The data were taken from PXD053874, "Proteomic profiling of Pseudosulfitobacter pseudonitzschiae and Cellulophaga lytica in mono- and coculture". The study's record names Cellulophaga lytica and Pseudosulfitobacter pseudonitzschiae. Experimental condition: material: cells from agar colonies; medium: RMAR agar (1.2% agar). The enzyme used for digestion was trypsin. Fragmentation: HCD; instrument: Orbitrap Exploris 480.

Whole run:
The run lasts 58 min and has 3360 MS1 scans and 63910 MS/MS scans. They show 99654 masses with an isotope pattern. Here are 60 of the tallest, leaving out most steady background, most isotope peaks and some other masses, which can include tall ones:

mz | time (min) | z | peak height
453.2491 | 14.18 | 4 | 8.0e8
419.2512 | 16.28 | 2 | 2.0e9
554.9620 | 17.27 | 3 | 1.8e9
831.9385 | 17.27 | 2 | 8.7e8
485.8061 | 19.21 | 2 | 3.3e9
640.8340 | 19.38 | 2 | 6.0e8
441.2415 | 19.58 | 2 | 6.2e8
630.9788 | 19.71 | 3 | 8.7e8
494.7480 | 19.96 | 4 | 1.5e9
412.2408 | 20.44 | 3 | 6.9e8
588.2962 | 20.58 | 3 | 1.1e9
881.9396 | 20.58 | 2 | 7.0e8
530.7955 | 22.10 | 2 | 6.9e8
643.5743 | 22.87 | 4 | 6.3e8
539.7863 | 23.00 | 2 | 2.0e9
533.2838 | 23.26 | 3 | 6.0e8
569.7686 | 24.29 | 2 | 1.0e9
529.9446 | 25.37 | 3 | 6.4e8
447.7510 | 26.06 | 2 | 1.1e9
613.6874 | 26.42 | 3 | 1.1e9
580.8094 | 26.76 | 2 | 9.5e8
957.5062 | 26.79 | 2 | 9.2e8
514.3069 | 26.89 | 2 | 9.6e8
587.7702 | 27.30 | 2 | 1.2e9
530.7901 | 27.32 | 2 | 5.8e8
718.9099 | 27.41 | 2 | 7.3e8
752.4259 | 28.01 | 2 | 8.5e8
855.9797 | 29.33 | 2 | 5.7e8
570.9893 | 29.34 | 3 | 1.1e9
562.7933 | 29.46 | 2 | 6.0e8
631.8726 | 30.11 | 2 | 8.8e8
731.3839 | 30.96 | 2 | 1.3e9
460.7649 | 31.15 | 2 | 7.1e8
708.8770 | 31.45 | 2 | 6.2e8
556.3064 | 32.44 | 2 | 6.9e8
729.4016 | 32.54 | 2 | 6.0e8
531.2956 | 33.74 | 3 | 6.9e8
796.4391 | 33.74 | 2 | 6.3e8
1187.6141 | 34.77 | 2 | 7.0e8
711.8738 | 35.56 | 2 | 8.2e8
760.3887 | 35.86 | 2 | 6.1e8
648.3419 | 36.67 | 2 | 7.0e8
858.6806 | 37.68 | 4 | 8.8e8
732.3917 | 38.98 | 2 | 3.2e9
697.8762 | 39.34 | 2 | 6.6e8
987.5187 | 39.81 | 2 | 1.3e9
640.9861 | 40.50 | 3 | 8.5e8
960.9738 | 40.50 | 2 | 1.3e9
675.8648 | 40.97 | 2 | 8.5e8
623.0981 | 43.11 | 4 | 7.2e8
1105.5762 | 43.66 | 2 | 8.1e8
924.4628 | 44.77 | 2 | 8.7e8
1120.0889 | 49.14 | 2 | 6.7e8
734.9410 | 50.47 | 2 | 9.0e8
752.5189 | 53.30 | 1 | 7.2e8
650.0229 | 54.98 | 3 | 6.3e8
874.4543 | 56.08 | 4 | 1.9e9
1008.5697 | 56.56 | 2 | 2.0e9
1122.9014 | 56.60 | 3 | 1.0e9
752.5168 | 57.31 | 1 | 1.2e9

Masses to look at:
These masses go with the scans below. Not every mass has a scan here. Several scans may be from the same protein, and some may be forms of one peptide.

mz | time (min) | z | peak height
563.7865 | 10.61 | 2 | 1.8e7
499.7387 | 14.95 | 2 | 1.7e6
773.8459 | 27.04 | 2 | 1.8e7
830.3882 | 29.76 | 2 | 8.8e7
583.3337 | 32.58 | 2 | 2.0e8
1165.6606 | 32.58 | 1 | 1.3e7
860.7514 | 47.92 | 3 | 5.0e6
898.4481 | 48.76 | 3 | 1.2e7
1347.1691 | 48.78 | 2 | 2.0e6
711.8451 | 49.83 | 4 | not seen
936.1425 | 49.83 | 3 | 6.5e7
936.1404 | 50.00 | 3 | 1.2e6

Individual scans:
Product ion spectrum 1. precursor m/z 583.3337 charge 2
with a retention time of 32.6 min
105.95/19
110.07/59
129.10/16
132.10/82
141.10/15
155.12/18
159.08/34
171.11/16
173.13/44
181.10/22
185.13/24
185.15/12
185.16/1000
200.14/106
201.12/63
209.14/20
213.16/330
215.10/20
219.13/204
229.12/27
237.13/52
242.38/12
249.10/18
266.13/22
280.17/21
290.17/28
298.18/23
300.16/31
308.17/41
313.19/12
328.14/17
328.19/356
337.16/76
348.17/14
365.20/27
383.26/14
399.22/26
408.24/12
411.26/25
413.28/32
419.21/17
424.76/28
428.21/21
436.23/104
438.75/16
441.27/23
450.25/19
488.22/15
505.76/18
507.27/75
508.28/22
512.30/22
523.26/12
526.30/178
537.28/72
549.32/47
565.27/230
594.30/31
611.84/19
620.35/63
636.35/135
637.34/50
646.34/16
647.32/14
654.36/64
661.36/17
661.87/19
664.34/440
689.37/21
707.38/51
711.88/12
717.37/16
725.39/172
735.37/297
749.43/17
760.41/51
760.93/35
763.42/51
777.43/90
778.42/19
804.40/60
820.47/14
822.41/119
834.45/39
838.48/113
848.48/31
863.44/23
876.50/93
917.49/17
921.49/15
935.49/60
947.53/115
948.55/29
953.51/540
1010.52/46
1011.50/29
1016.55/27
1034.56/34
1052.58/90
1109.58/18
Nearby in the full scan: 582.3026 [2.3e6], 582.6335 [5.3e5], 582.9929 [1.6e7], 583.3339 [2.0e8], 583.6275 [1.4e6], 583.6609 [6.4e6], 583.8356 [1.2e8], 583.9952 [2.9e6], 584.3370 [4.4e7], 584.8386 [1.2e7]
Shortlist:
  LVDLAQHVASL | 99%
Peak annotations: immonium H (110.07), y1 (132.10), AS internal (159.08), VA internal (171.11), a2 (185.16), y2-H2O (201.12), HV-CO internal (209.14), b2 (213.16), VD internal (215.10), y2 (219.13), DL internal (229.12), HV internal (237.13), QH internal (266.13), DLA internal (300.16), HVA internal (308.17), LAQ internal (313.19), b3 (328.19), AQH internal (337.16), QHV internal (365.20), VDLA internal (399.22), a4 (413.28), DLAQ internal (428.21), AQHV internal (436.23), b8^2 (438.75), b4 (441.27), LAQH internal (450.25), y5-H2O (508.28), b5 (512.30), y5 (526.30), y6-H2O (636.35), y6 (654.36), y7-H2O (707.38), y7 (725.39), a7 (749.43), b7 (777.43), y8-H2O (820.47), y8 (838.48), b8 (876.50), y9-H2O (935.49), b9 (947.53), y9 (953.51), b10-H2O (1016.55), b10 (1034.56), y10 (1052.58)

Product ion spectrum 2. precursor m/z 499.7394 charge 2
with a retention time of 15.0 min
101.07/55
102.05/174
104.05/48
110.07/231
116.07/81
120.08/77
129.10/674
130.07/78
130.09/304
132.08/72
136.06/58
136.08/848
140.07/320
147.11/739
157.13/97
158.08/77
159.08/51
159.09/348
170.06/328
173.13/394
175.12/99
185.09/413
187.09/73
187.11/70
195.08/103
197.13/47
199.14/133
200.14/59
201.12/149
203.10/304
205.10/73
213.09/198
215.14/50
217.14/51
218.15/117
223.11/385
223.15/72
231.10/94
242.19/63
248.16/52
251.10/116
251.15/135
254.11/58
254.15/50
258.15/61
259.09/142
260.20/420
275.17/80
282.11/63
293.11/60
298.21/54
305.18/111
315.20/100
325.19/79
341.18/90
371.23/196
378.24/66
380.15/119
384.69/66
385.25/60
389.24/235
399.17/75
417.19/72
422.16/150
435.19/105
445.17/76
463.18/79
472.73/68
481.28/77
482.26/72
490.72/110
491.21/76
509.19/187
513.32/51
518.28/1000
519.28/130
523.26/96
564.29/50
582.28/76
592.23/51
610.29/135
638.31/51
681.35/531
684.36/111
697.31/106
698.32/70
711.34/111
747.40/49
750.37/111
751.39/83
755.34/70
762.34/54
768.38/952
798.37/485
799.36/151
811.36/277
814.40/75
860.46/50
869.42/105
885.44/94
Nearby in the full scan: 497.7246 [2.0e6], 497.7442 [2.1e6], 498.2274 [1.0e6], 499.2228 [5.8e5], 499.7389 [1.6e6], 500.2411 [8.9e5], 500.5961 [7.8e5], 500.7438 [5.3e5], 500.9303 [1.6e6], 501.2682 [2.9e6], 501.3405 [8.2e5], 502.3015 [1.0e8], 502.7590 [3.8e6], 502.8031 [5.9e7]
Shortlist:
  ETSYEEIK | 99%
Peak annotations: a1 (102.05), y1-H2O (129.10), y1-NH3 (130.09), immonium Y (136.08), y1 (147.11), a2 (203.10), b2-H2O (213.09), b2 (231.10), y2-H2O (242.19), y2 (260.20), y5^2 (341.18), y3-H2O (371.23), SYE internal (380.15), y6^2 (384.69), y3 (389.24), YEE internal (422.16), b4-H2O (463.18), SYEE internal (509.19), y4 (518.28), b5-H2O (592.23), y5 (681.35), y6-H2O (750.37), y6 (768.38), y7 (869.42)

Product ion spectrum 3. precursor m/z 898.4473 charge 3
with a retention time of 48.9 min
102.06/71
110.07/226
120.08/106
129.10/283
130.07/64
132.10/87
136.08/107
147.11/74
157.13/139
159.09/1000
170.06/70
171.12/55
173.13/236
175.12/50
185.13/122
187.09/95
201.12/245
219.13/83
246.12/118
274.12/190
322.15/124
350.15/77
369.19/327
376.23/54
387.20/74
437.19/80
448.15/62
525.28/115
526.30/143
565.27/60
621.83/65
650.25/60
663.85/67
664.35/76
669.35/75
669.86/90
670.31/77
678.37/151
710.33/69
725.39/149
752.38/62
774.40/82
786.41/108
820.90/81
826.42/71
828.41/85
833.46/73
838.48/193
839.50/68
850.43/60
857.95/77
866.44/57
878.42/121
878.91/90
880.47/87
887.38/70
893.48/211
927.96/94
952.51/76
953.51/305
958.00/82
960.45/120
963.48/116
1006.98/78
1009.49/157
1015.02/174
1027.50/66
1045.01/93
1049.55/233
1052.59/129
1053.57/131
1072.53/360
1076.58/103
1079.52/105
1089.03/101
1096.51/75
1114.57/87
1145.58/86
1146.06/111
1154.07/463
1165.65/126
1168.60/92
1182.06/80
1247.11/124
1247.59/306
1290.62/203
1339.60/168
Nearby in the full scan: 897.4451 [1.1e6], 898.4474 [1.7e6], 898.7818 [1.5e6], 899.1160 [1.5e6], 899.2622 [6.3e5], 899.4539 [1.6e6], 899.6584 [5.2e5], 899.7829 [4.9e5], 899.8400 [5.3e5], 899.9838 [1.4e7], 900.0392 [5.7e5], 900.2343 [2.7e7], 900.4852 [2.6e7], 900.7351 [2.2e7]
Compared with scan 1, this peptide measures about 1527.67 Da heavier. The peaks in common include that scan's y1, y2, y5, y7, y8, y9 and y10.
Shortlist:
  ISWYDNEAGYSNKLVDLAQHVASL | 99%
Peak annotations: immonium E (102.06), immonium H (110.07), y1 (132.10), immonium Y (136.08), LA-CO internal (157.13), immonium W (159.09), a2 (173.13), LA internal (185.13), b2 (201.12), y2 (219.13), SW-CO internal (246.12), SW internal (274.12), WY-CO internal (322.15), WY internal (350.15), b3-H2O (369.19), b3 (387.20), y5 (526.30), y7 (725.39), y8 (838.48), y17^2 (893.48), y9 (953.51), y18^2 (958.00), y19^2 (1015.02), y10 (1052.59), y20^2 (1072.53), y21^2 (1154.07), y11 (1165.65), y22^2 (1247.11), y23^2 (1290.62)

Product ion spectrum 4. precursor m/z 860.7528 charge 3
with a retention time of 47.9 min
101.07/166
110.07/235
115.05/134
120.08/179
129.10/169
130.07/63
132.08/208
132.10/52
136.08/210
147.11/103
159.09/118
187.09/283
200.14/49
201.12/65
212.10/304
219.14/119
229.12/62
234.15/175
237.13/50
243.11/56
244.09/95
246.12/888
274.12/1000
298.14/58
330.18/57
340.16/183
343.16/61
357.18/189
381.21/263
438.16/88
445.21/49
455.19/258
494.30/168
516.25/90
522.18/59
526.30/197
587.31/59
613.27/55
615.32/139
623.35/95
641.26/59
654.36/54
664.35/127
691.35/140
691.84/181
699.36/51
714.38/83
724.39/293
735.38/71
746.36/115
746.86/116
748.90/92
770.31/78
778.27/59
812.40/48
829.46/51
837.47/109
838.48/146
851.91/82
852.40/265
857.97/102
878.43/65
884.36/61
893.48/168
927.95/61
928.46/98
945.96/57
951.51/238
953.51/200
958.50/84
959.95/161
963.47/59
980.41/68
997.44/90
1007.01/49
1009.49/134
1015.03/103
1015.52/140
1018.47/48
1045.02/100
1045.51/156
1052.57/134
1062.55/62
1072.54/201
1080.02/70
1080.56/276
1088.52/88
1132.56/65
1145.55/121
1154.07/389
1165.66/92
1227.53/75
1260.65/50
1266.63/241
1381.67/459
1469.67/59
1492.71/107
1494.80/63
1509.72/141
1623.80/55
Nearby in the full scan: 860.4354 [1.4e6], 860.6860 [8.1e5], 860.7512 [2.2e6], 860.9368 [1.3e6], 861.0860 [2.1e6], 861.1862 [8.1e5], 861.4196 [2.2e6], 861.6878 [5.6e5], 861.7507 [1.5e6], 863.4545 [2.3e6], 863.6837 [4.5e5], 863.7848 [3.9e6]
Compared with scan 3, the neutral mass is about 113.08 Da lighter. The peaks in common include that scan's y8, y9, y10, y11, y17^2, y19^2, y20^2 and y21^2. Shifted by that mass: scan 3's b3 to 274.12 (b2 here).
Shortlist:
  SWYDNEAGYSNKLVDLAQHVASL | 99%
Peak annotations: immonium Q (101.07), immonium H (110.07), y1 (132.10), immonium Y (136.08), immonium W (159.09), y2-H2O (201.12), y2 (219.14), a2 (246.12), b2 (274.12), SNK internal (330.18), YDNE internal (522.18), y5 (526.30), y6 (654.36), b6-NH3 (778.27), y15^2 (829.46), y8 (838.48), y16^2 (857.97), y17^2 (893.48), y9 (953.51), y19^2 (1015.03), y10 (1052.57), y20^2 (1072.54), y21-NH3^2 (1145.55), y21^2 (1154.07), y11 (1165.66)

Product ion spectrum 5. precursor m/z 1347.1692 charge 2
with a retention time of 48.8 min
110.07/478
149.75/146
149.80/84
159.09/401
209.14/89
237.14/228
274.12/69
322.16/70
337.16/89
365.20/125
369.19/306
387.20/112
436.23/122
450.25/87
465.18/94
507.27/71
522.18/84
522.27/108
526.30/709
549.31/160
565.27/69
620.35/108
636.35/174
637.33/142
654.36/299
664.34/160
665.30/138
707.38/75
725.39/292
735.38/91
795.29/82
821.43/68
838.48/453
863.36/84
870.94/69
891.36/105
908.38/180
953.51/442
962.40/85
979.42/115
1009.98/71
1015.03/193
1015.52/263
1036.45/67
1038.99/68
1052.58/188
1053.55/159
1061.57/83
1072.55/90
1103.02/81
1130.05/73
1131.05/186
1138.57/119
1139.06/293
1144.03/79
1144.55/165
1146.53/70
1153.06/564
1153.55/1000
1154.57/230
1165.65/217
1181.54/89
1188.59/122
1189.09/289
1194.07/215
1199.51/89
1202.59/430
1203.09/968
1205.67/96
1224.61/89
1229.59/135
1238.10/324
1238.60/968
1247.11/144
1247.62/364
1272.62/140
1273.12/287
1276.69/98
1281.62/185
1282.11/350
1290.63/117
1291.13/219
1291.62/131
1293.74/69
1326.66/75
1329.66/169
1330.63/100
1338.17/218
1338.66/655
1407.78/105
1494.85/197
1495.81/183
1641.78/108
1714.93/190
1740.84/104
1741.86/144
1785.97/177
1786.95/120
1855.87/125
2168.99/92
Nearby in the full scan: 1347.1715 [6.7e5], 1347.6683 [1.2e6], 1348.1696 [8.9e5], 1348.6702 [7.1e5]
Same neutral mass as scan 3, in a different charge state and at about the same time. The peaks in common include scan 3's y8, y9, y10, y11, y19^2, y20^2, y22^2 and y23^2.
Shortlist:
  ISWYDNEAGYSNKLVDLAQHVASL | 99%
Peak annotations: immonium H (110.07), immonium W (159.09), HV-CO internal (209.14), HV internal (237.14), SW internal (274.12), AQH internal (337.16), QHV internal (365.20), b3-H2O (369.19), b3 (387.20), AQHV internal (436.23), LAQH internal (450.25), WYD internal (465.18), y5 (526.30), y6-H2O (636.35), y6-NH3 (637.33), y6 (654.36), b5 (665.30), y7-H2O (707.38), y7 (725.39), y8 (838.48), b7-NH3 (891.36), b7 (908.38), y9 (953.51), b8-NH3 (962.40), b8 (979.42), y19^2 (1015.03), y19^2 M+1 (1015.52), b9 (1036.45), y10 (1052.58), y20^2 (1072.55), b20-H2O^2 (1144.03), b20-NH3^2 (1144.55), b20^2 (1153.06), y11 (1165.65), b21-NH3^2 (1194.07), b10 (1199.51), b21^2 (1202.59), b21^2 M+1 (1203.09), b22-NH3^2 (1229.59), b22^2 (1238.10), y22-NH3^2 (1238.60), y22^2 (1247.11), b23-H2O^2 (1272.62), b23-NH3^2 (1273.12), b23^2 (1281.62), y23-NH3^2 (1282.11), y23^2 (1290.63), y23^2 M+1 (1291.13), y12 (1293.74), parent-H2O^2 (1338.17), parent-NH3^2 (1338.66), y13 (1407.78), y14 (1494.85), b14 (1641.78), y16 (1714.93), b15 (1740.84), b15 M+1 (1741.86), y17 (1785.97), b16 (1855.87)

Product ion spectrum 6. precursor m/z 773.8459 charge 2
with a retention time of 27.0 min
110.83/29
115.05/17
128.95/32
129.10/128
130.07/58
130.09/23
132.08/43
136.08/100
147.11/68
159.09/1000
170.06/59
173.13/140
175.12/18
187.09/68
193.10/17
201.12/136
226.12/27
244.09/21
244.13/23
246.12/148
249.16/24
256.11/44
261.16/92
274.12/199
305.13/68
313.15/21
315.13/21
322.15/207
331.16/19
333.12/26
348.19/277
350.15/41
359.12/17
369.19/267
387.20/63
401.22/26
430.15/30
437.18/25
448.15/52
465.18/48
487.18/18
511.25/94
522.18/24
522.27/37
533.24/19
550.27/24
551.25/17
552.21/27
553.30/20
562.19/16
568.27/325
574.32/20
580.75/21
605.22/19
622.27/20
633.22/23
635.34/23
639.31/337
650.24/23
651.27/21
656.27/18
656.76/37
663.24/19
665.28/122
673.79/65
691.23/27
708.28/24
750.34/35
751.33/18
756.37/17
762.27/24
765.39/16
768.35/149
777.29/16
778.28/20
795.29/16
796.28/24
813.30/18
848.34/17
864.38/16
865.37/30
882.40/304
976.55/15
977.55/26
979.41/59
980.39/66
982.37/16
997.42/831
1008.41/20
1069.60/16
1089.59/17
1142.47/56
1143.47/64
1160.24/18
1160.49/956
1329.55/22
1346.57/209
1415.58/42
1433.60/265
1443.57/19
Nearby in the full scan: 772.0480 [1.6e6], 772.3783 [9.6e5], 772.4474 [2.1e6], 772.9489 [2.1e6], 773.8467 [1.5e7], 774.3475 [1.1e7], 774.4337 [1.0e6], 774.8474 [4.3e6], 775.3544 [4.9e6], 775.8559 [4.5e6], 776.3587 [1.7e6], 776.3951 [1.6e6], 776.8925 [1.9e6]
Against scan 3, the neutral mass is about 1146.64 Da lighter. The peaks in common include scan 3's b2 and b3. Moved by the same mass, divided by the ion's charge: that scan's y21^2 to 580.75 (y10^2 here), y22^2 to 673.79 (y11^2 here).
Shortlist:
  ISWYDNEAGYSNK | 99%
Peak annotations: y1-H2O (129.10), y1-NH3 (130.09), immonium Y (136.08), y1 (147.11), immonium W (159.09), a2 (173.13), b2 (201.12), NE internal (244.09), y2-NH3 (244.13), SW-CO internal (246.12), SW-H2O internal (256.11), y2 (261.16), SW internal (274.12), NEA internal (315.13), WY-CO internal (322.15), y3-NH3 (331.16), y3 (348.19), WY internal (350.15), DNE internal (359.12), b3-H2O (369.19), b3 (387.20), SWY internal (437.18), WYD internal (465.18), y4 (511.25), YDNE internal (522.18), a4 (522.27), b4 (550.27), y5-NH3 (551.25), SWYD internal (552.21), y5 (568.27), y10^2 (580.75), y6 (639.31), y11-NH3^2 (665.28), y11^2 (673.79), y7-H2O (750.34), y7-NH3 (751.33), y7 (768.35), y8-H2O (864.38), y8-NH3 (865.37), y8 (882.40), b8 (979.41), y9-NH3 (980.39), y9 (997.42), y10-H2O (1142.47), y10-NH3 (1143.47), y10 (1160.49), y11-NH3 (1329.55), y11 (1346.57), y12-H2O (1415.58), y12 (1433.60)

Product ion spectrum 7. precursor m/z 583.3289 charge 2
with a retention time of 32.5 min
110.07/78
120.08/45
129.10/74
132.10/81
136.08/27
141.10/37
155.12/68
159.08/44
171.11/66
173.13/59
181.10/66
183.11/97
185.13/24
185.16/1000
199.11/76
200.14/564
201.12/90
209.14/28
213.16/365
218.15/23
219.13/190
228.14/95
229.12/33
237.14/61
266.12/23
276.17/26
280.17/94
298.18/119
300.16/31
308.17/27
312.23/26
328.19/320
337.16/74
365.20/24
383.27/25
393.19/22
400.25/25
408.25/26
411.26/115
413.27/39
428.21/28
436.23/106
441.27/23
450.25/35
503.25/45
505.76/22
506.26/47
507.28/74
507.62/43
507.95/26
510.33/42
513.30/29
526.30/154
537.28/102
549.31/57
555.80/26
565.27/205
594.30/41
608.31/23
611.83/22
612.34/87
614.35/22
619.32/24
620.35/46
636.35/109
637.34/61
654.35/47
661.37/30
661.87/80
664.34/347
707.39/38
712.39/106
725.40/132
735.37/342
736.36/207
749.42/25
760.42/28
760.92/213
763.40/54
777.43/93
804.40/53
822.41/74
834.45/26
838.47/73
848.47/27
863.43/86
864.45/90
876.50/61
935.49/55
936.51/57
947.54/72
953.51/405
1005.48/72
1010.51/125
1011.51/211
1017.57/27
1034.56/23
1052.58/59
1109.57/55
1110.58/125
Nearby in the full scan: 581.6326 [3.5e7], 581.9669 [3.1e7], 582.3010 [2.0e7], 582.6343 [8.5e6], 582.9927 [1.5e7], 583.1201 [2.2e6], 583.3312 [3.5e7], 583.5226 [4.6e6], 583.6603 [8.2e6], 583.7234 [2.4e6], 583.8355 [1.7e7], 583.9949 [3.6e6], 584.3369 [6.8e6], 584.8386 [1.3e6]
The same precursor as scan 1 and at about the same time. The peaks in common include that scan's y1, y2, y5, y6, y7, y8, y9 and y10.
Shortlist:
  LVDLAQHVASL | 90%
Peak annotations: immonium H (110.07), y1 (132.10), a2 (185.16), y2-H2O (201.12), b2 (213.16), y2 (219.13), DLA internal (300.16), HVA internal (308.17), b3 (328.19), AQH internal (337.16), QHV internal (365.20), a4 (413.27), DLAQ internal (428.21), AQHV internal (436.23), b4 (441.27), LAQH internal (450.25), y5 (526.30), y6-H2O (636.35), y6-NH3 (637.34), y6 (654.35), y7-H2O (707.39), y7 (725.40), b7 (777.43), y8 (838.47), b8 (876.50), y9-H2O (935.49), b9 (947.54), y9 (953.51), b10 (1034.56), y10 (1052.58)

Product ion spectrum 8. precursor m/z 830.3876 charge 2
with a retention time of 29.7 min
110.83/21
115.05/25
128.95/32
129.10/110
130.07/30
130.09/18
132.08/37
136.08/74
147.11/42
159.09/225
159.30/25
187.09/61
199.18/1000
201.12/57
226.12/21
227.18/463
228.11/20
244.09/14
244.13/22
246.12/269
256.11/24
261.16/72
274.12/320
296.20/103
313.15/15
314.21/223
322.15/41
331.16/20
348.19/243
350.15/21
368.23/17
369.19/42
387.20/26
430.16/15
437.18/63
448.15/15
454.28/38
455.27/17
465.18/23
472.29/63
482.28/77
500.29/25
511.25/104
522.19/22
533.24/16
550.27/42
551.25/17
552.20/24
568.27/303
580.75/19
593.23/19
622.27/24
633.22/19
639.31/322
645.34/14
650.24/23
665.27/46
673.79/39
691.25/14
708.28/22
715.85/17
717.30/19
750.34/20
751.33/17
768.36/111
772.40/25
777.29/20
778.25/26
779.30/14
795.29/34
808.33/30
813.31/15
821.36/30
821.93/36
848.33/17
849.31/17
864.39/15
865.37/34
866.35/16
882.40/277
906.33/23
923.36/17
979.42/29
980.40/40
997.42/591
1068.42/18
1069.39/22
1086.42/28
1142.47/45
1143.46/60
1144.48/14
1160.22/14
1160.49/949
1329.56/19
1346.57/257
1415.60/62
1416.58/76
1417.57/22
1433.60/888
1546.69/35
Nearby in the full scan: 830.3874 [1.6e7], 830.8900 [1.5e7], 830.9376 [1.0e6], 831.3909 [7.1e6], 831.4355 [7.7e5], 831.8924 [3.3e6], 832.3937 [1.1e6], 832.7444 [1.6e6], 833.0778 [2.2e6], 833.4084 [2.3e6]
Relative to scan 6, the neutral mass is about 113.08 Da heavier. Shared peaks include that scan's y7, y8, y9, y10, y10^2, y11, y11^2 and y12. Shifted by that mass: scan 6's b2 to 314.21 (b3 here), b3 to 500.29 (b4 here).
Shortlist:
  IISWYDNEAGYSNK | 99%
Peak annotations: y1-H2O (129.10), y1-NH3 (130.09), immonium Y (136.08), y1 (147.11), immonium W (159.09), a2 (199.18), IS internal (201.12), b2 (227.18), NE internal (244.09), y2-NH3 (244.13), SW-CO internal (246.12), SW-H2O internal (256.11), y2 (261.16), SW internal (274.12), b3-H2O (296.20), b3 (314.21), WY-CO internal (322.15), y3-NH3 (331.16), y3 (348.19), WY internal (350.15), ISW-H2O internal (369.19), ISW internal (387.20), DNEA internal (430.16), SWY internal (437.18), WYD internal (465.18), a4 (472.29), b4-H2O (482.28), b4 (500.29), y4 (511.25), YDNE internal (522.19), y5-H2O (550.27), y5 (568.27), y10^2 (580.75), y6 (639.31), b5-H2O (645.34), y11-NH3^2 (665.27), y11^2 (673.79), y12^2 (717.30), y7-H2O (750.34), y7-NH3 (751.33), y7 (768.36), y8-H2O (864.39), y8-NH3 (865.37), y8 (882.40), y9-H2O (979.42), y9-NH3 (980.40), y9 (997.42), y10-H2O (1142.47), y10-NH3 (1143.46), y10 (1160.49), y11 (1346.57), y12-H2O (1415.60), y12-NH3 (1416.58), y12 (1433.60), y13 (1546.69)

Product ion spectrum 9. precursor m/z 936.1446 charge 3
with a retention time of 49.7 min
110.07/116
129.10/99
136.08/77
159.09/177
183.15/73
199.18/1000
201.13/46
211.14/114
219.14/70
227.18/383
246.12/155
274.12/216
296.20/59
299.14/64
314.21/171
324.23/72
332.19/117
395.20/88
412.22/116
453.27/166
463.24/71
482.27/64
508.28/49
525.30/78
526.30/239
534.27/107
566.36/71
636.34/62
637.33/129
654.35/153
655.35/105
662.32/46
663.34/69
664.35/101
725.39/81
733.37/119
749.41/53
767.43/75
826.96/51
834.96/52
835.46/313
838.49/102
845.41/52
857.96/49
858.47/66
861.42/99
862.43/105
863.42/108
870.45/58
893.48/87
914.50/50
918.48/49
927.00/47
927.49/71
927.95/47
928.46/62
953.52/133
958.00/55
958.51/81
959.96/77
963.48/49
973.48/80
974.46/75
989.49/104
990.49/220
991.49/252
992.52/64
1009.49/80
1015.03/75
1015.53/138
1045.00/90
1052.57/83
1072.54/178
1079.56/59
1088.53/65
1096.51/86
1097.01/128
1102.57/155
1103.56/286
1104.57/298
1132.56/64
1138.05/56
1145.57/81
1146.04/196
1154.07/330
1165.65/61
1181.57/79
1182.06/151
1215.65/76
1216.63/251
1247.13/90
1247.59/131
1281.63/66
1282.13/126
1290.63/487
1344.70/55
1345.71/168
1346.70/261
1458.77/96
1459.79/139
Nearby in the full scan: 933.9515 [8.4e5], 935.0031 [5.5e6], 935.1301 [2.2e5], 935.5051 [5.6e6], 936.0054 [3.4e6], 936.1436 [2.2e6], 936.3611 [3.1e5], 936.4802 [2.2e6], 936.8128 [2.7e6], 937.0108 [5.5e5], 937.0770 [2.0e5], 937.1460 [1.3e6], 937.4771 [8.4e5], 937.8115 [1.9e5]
Compared with scan 5, the neutral mass is about 113.09 Da heavier. Shared peaks include that scan's y8, y9, y10, y11, y19^2, y20^2, y22^2 and y23^2.
Shortlist:
  IISWYDNEAGYSNKLVDLAQHVASL | 99%
Peak annotations: immonium H (110.07), immonium Y (136.08), immonium W (159.09), a2 (199.18), y2-H2O (201.13), y2 (219.14), b2 (227.18), SW-CO internal (246.12), SW internal (274.12), b3-H2O (296.20), b3 (314.21), b4-H2O (482.27), y5-H2O (508.28), y5 (526.30), y6-H2O (636.34), y6-NH3 (637.33), y6 (654.35), b5 (663.34), y7 (725.39), y8 (838.49), y16^2 (857.96), y16^2 M+1 (858.47), y17^2 (893.48), y9 (953.52), y18^2 (958.00), y19^2 (1015.03), y19^2 M+1 (1015.53), y10 (1052.57), y20^2 (1072.54), b20-NH3^2 (1132.56), y21-NH3^2 (1145.57), y21^2 (1154.07), y11 (1165.65), y22^2 (1247.13), y23-H2O^2 (1281.63), y23-NH3^2 (1282.13), y23^2 (1290.63)
Likely also present: NSPLLEIIQQAQAMGQK [z=2] - b3 (299.14), y3 (332.19), b4 (412.22), y4 (463.24), b5 (525.30), y5 (534.27), y6 (662.32), y7 (733.37), b7 (767.43), y8 (861.42), y10 (1102.57), y11 (1215.65)

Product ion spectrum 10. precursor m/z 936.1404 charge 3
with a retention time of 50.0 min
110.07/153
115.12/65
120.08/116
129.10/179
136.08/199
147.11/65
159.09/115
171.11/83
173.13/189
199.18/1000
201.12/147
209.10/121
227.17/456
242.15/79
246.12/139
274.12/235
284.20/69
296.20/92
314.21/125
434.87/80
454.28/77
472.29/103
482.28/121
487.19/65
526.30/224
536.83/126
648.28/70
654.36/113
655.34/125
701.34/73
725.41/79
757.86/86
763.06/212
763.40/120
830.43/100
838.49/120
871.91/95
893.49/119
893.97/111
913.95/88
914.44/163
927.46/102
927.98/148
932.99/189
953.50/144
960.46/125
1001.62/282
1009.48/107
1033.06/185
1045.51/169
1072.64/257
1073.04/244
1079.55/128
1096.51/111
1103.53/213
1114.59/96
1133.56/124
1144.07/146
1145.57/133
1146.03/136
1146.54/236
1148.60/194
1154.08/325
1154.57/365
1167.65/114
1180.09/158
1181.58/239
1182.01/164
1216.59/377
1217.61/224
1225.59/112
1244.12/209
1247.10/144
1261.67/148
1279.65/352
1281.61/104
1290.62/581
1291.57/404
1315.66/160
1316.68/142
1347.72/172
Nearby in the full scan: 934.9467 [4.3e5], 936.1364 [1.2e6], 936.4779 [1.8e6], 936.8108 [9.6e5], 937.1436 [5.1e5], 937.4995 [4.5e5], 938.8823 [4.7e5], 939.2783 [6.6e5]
The same precursor as scan 9 and at about the same time. The peaks in common include that scan's y5, y6, y7, y8, y9, y17^2, y21^2 and y23^2.
Shortlist:
  IISWYDNEAGYSNKLVDLAQHVASL | 90%
Peak annotations: immonium H (110.07), immonium Y (136.08), immonium W (159.09), a2 (199.18), y2-H2O (201.12), b2 (227.17), b3-H2O (296.20), b3 (314.21), b4-H2O (482.28), y5 (526.30), y6 (654.36), y7 (725.41), y8 (838.49), y17^2 (893.49), b16^2 (927.46), y9 (953.50), y21-NH3^2 (1145.57), y21^2 (1154.08), y22^2 (1247.10), y23-H2O^2 (1281.61), y23^2 (1290.62)

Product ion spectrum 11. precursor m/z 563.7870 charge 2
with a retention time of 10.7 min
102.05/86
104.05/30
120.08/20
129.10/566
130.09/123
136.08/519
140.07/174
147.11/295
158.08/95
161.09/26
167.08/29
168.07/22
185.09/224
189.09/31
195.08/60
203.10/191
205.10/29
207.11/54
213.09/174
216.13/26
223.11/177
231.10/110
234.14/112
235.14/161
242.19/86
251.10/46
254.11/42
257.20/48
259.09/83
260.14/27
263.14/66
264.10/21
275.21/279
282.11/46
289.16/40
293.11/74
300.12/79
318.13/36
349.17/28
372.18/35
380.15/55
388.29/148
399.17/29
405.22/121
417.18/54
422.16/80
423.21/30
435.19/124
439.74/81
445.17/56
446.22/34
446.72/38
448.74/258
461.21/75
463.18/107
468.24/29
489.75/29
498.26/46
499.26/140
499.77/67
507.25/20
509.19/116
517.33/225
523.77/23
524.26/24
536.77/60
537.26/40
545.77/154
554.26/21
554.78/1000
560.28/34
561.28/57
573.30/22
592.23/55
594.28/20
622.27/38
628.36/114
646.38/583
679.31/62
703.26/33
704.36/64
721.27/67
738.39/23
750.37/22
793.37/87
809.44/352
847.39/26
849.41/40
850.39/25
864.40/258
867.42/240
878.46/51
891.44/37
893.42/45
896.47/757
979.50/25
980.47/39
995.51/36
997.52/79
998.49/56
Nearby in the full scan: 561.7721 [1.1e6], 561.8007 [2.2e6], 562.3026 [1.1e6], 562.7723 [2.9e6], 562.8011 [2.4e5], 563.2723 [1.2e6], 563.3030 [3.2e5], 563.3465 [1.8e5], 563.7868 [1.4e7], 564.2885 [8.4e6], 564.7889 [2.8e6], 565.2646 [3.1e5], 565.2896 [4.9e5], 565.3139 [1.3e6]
Relative to scan 2, this peptide measures about 128.10 Da heavier. Shared peaks include scan 2's b2 and y1. Shifted by that mass, divided by the ion's charge: that scan's y2 to 388.29 (y3 here), y3 to 517.33 (y4 here), y4 to 646.38 (y5 here), y5 to 809.44 (y6 here), y5^2 to 405.22 (y6^2 here).
Shortlist:
  ETSYEEIKK | 99%
Peak annotations: a1 (102.05), y1-H2O (129.10), y1-NH3 (130.09), immonium Y (136.08), y1 (147.11), TS-CO internal (161.09), TS internal (189.09), a2 (203.10), b2-H2O (213.09), SY-CO internal (223.11), b2 (231.10), IK internal (242.19), SY internal (251.10), y2-H2O (257.20), EE internal (259.09), y2 (275.21), YE internal (293.11), b3-H2O (300.12), b3 (318.13), EEI internal (372.18), SYE internal (380.15), y3 (388.29), y6^2 (405.22), YEE internal (422.16), y7-H2O^2 (439.74), y7^2 (448.74), b4-H2O (463.18), y4 (517.33), parent-H2O^2 (554.78), b5-H2O (592.23), y5-H2O (628.36), y5 (646.38), b6-H2O (721.27), y6 (809.44), y7-H2O (878.46), y7 (896.47), y8-H2O (979.50), y8 (997.52)
Likely also present: MKYNQIDSK [z=2] - y2 (234.14), b2 (260.14), y3 (349.17), b3 (423.21), y6 (704.36), y7 (867.42), b7 (893.42), y8 (995.51)

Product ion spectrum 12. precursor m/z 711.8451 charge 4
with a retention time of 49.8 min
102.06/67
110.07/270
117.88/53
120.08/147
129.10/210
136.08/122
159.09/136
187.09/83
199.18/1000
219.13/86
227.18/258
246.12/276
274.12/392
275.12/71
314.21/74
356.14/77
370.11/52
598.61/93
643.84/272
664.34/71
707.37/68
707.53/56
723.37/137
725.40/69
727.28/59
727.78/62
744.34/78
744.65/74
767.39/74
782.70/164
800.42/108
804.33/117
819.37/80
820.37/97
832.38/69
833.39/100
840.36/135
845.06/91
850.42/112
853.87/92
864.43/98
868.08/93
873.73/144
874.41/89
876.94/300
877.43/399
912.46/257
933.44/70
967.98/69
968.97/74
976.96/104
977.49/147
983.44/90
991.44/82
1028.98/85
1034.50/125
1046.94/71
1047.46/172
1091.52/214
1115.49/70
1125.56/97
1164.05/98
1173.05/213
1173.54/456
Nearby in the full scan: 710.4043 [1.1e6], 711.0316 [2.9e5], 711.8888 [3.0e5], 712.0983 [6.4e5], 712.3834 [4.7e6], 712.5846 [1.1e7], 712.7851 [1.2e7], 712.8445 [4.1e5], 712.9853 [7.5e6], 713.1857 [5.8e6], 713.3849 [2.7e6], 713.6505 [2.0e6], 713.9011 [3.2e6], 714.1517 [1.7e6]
Compared with scan 9, the neutral mass is about 37.94 Da heavier. The peaks in common include scan 9's b2, b3, y2 and y7. Shifted by that mass, divided by the ion's charge: that scan's y9 to 991.44, y16^2 to 876.94, y17^2 to 912.46, y18^2 to 976.96, y20^2 to 1091.52.
Shortlist:
  IISWYDNEAGYSNKLVDLAQHVASL with a calcium ion in place of two protons (+37.947 Da) (unlocalised) | 90%
Peak annotations: immonium E (102.06), immonium H (110.07), immonium Y (136.08), immonium W (159.09), a2 (199.18), y2 (219.13), b2 (227.18), SW-CO internal (246.12), SW internal (274.12), b3 (314.21), y7-H2O (707.37), y13^2 (723.37), y7 (725.40), b21^3 (819.37), b7-H2O (874.41), y16^2 (876.94), y17^2 (912.46), y18-H2O^2 (967.98), y18^2 (976.96), y9 (991.44), y20^2 (1091.52), y21-H2O^2 (1164.05), y21^2 (1173.05)

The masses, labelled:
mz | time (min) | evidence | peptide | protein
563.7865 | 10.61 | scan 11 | ETSYEEIKK | Glyceraldehyde-3-phosphate dehydrogenase (F0R9S0)
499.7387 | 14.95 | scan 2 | ETSYEEIK | Glyceraldehyde-3-phosphate dehydrogenase (F0R9S0)
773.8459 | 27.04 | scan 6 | ISWYDNEAGYSNK | Glyceraldehyde-3-phosphate dehydrogenase (F0R9S0)
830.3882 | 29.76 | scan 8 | IISWYDNEAGYSNK | Glyceraldehyde-3-phosphate dehydrogenase (F0R9S0)
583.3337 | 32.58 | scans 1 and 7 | LVDLAQHVASL | Glyceraldehyde-3-phosphate dehydrogenase (F0R9S0)
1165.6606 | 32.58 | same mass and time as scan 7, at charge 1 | LVDLAQHVASL | Glyceraldehyde-3-phosphate dehydrogenase (F0R9S0)
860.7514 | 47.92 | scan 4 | SWYDNEAGYSNKLVDLAQHVASL | Glyceraldehyde-3-phosphate dehydrogenase (F0R9S0)
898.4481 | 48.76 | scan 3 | ISWYDNEAGYSNKLVDLAQHVASL | Glyceraldehyde-3-phosphate dehydrogenase (F0R9S0)
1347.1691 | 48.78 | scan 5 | ISWYDNEAGYSNKLVDLAQHVASL | Glyceraldehyde-3-phosphate dehydrogenase (F0R9S0)
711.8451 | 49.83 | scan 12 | IISWYDNEAGYSNKLVDLAQHVASL + a calcium ion in place of two protons (+37.947 Da) (site open) | Glyceraldehyde-3-phosphate dehydrogenase (F0R9S0)
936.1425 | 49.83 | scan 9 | IISWYDNEAGYSNKLVDLAQHVASL | Glyceraldehyde-3-phosphate dehydrogenase (F0R9S0)
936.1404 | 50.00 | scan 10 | IISWYDNEAGYSNKLVDLAQHVASL | Glyceraldehyde-3-phosphate dehydrogenase (F0R9S0)

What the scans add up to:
- Scans 1, 2, 3, 4, 5, 6, 7, 8, 9, 10, 11 and 12: 8 peptides of Glyceraldehyde-3-phosphate dehydrogenase (Celly_2598, F0R9S0). These scans cover residues 251-259 and 309-333 of its 333 residues.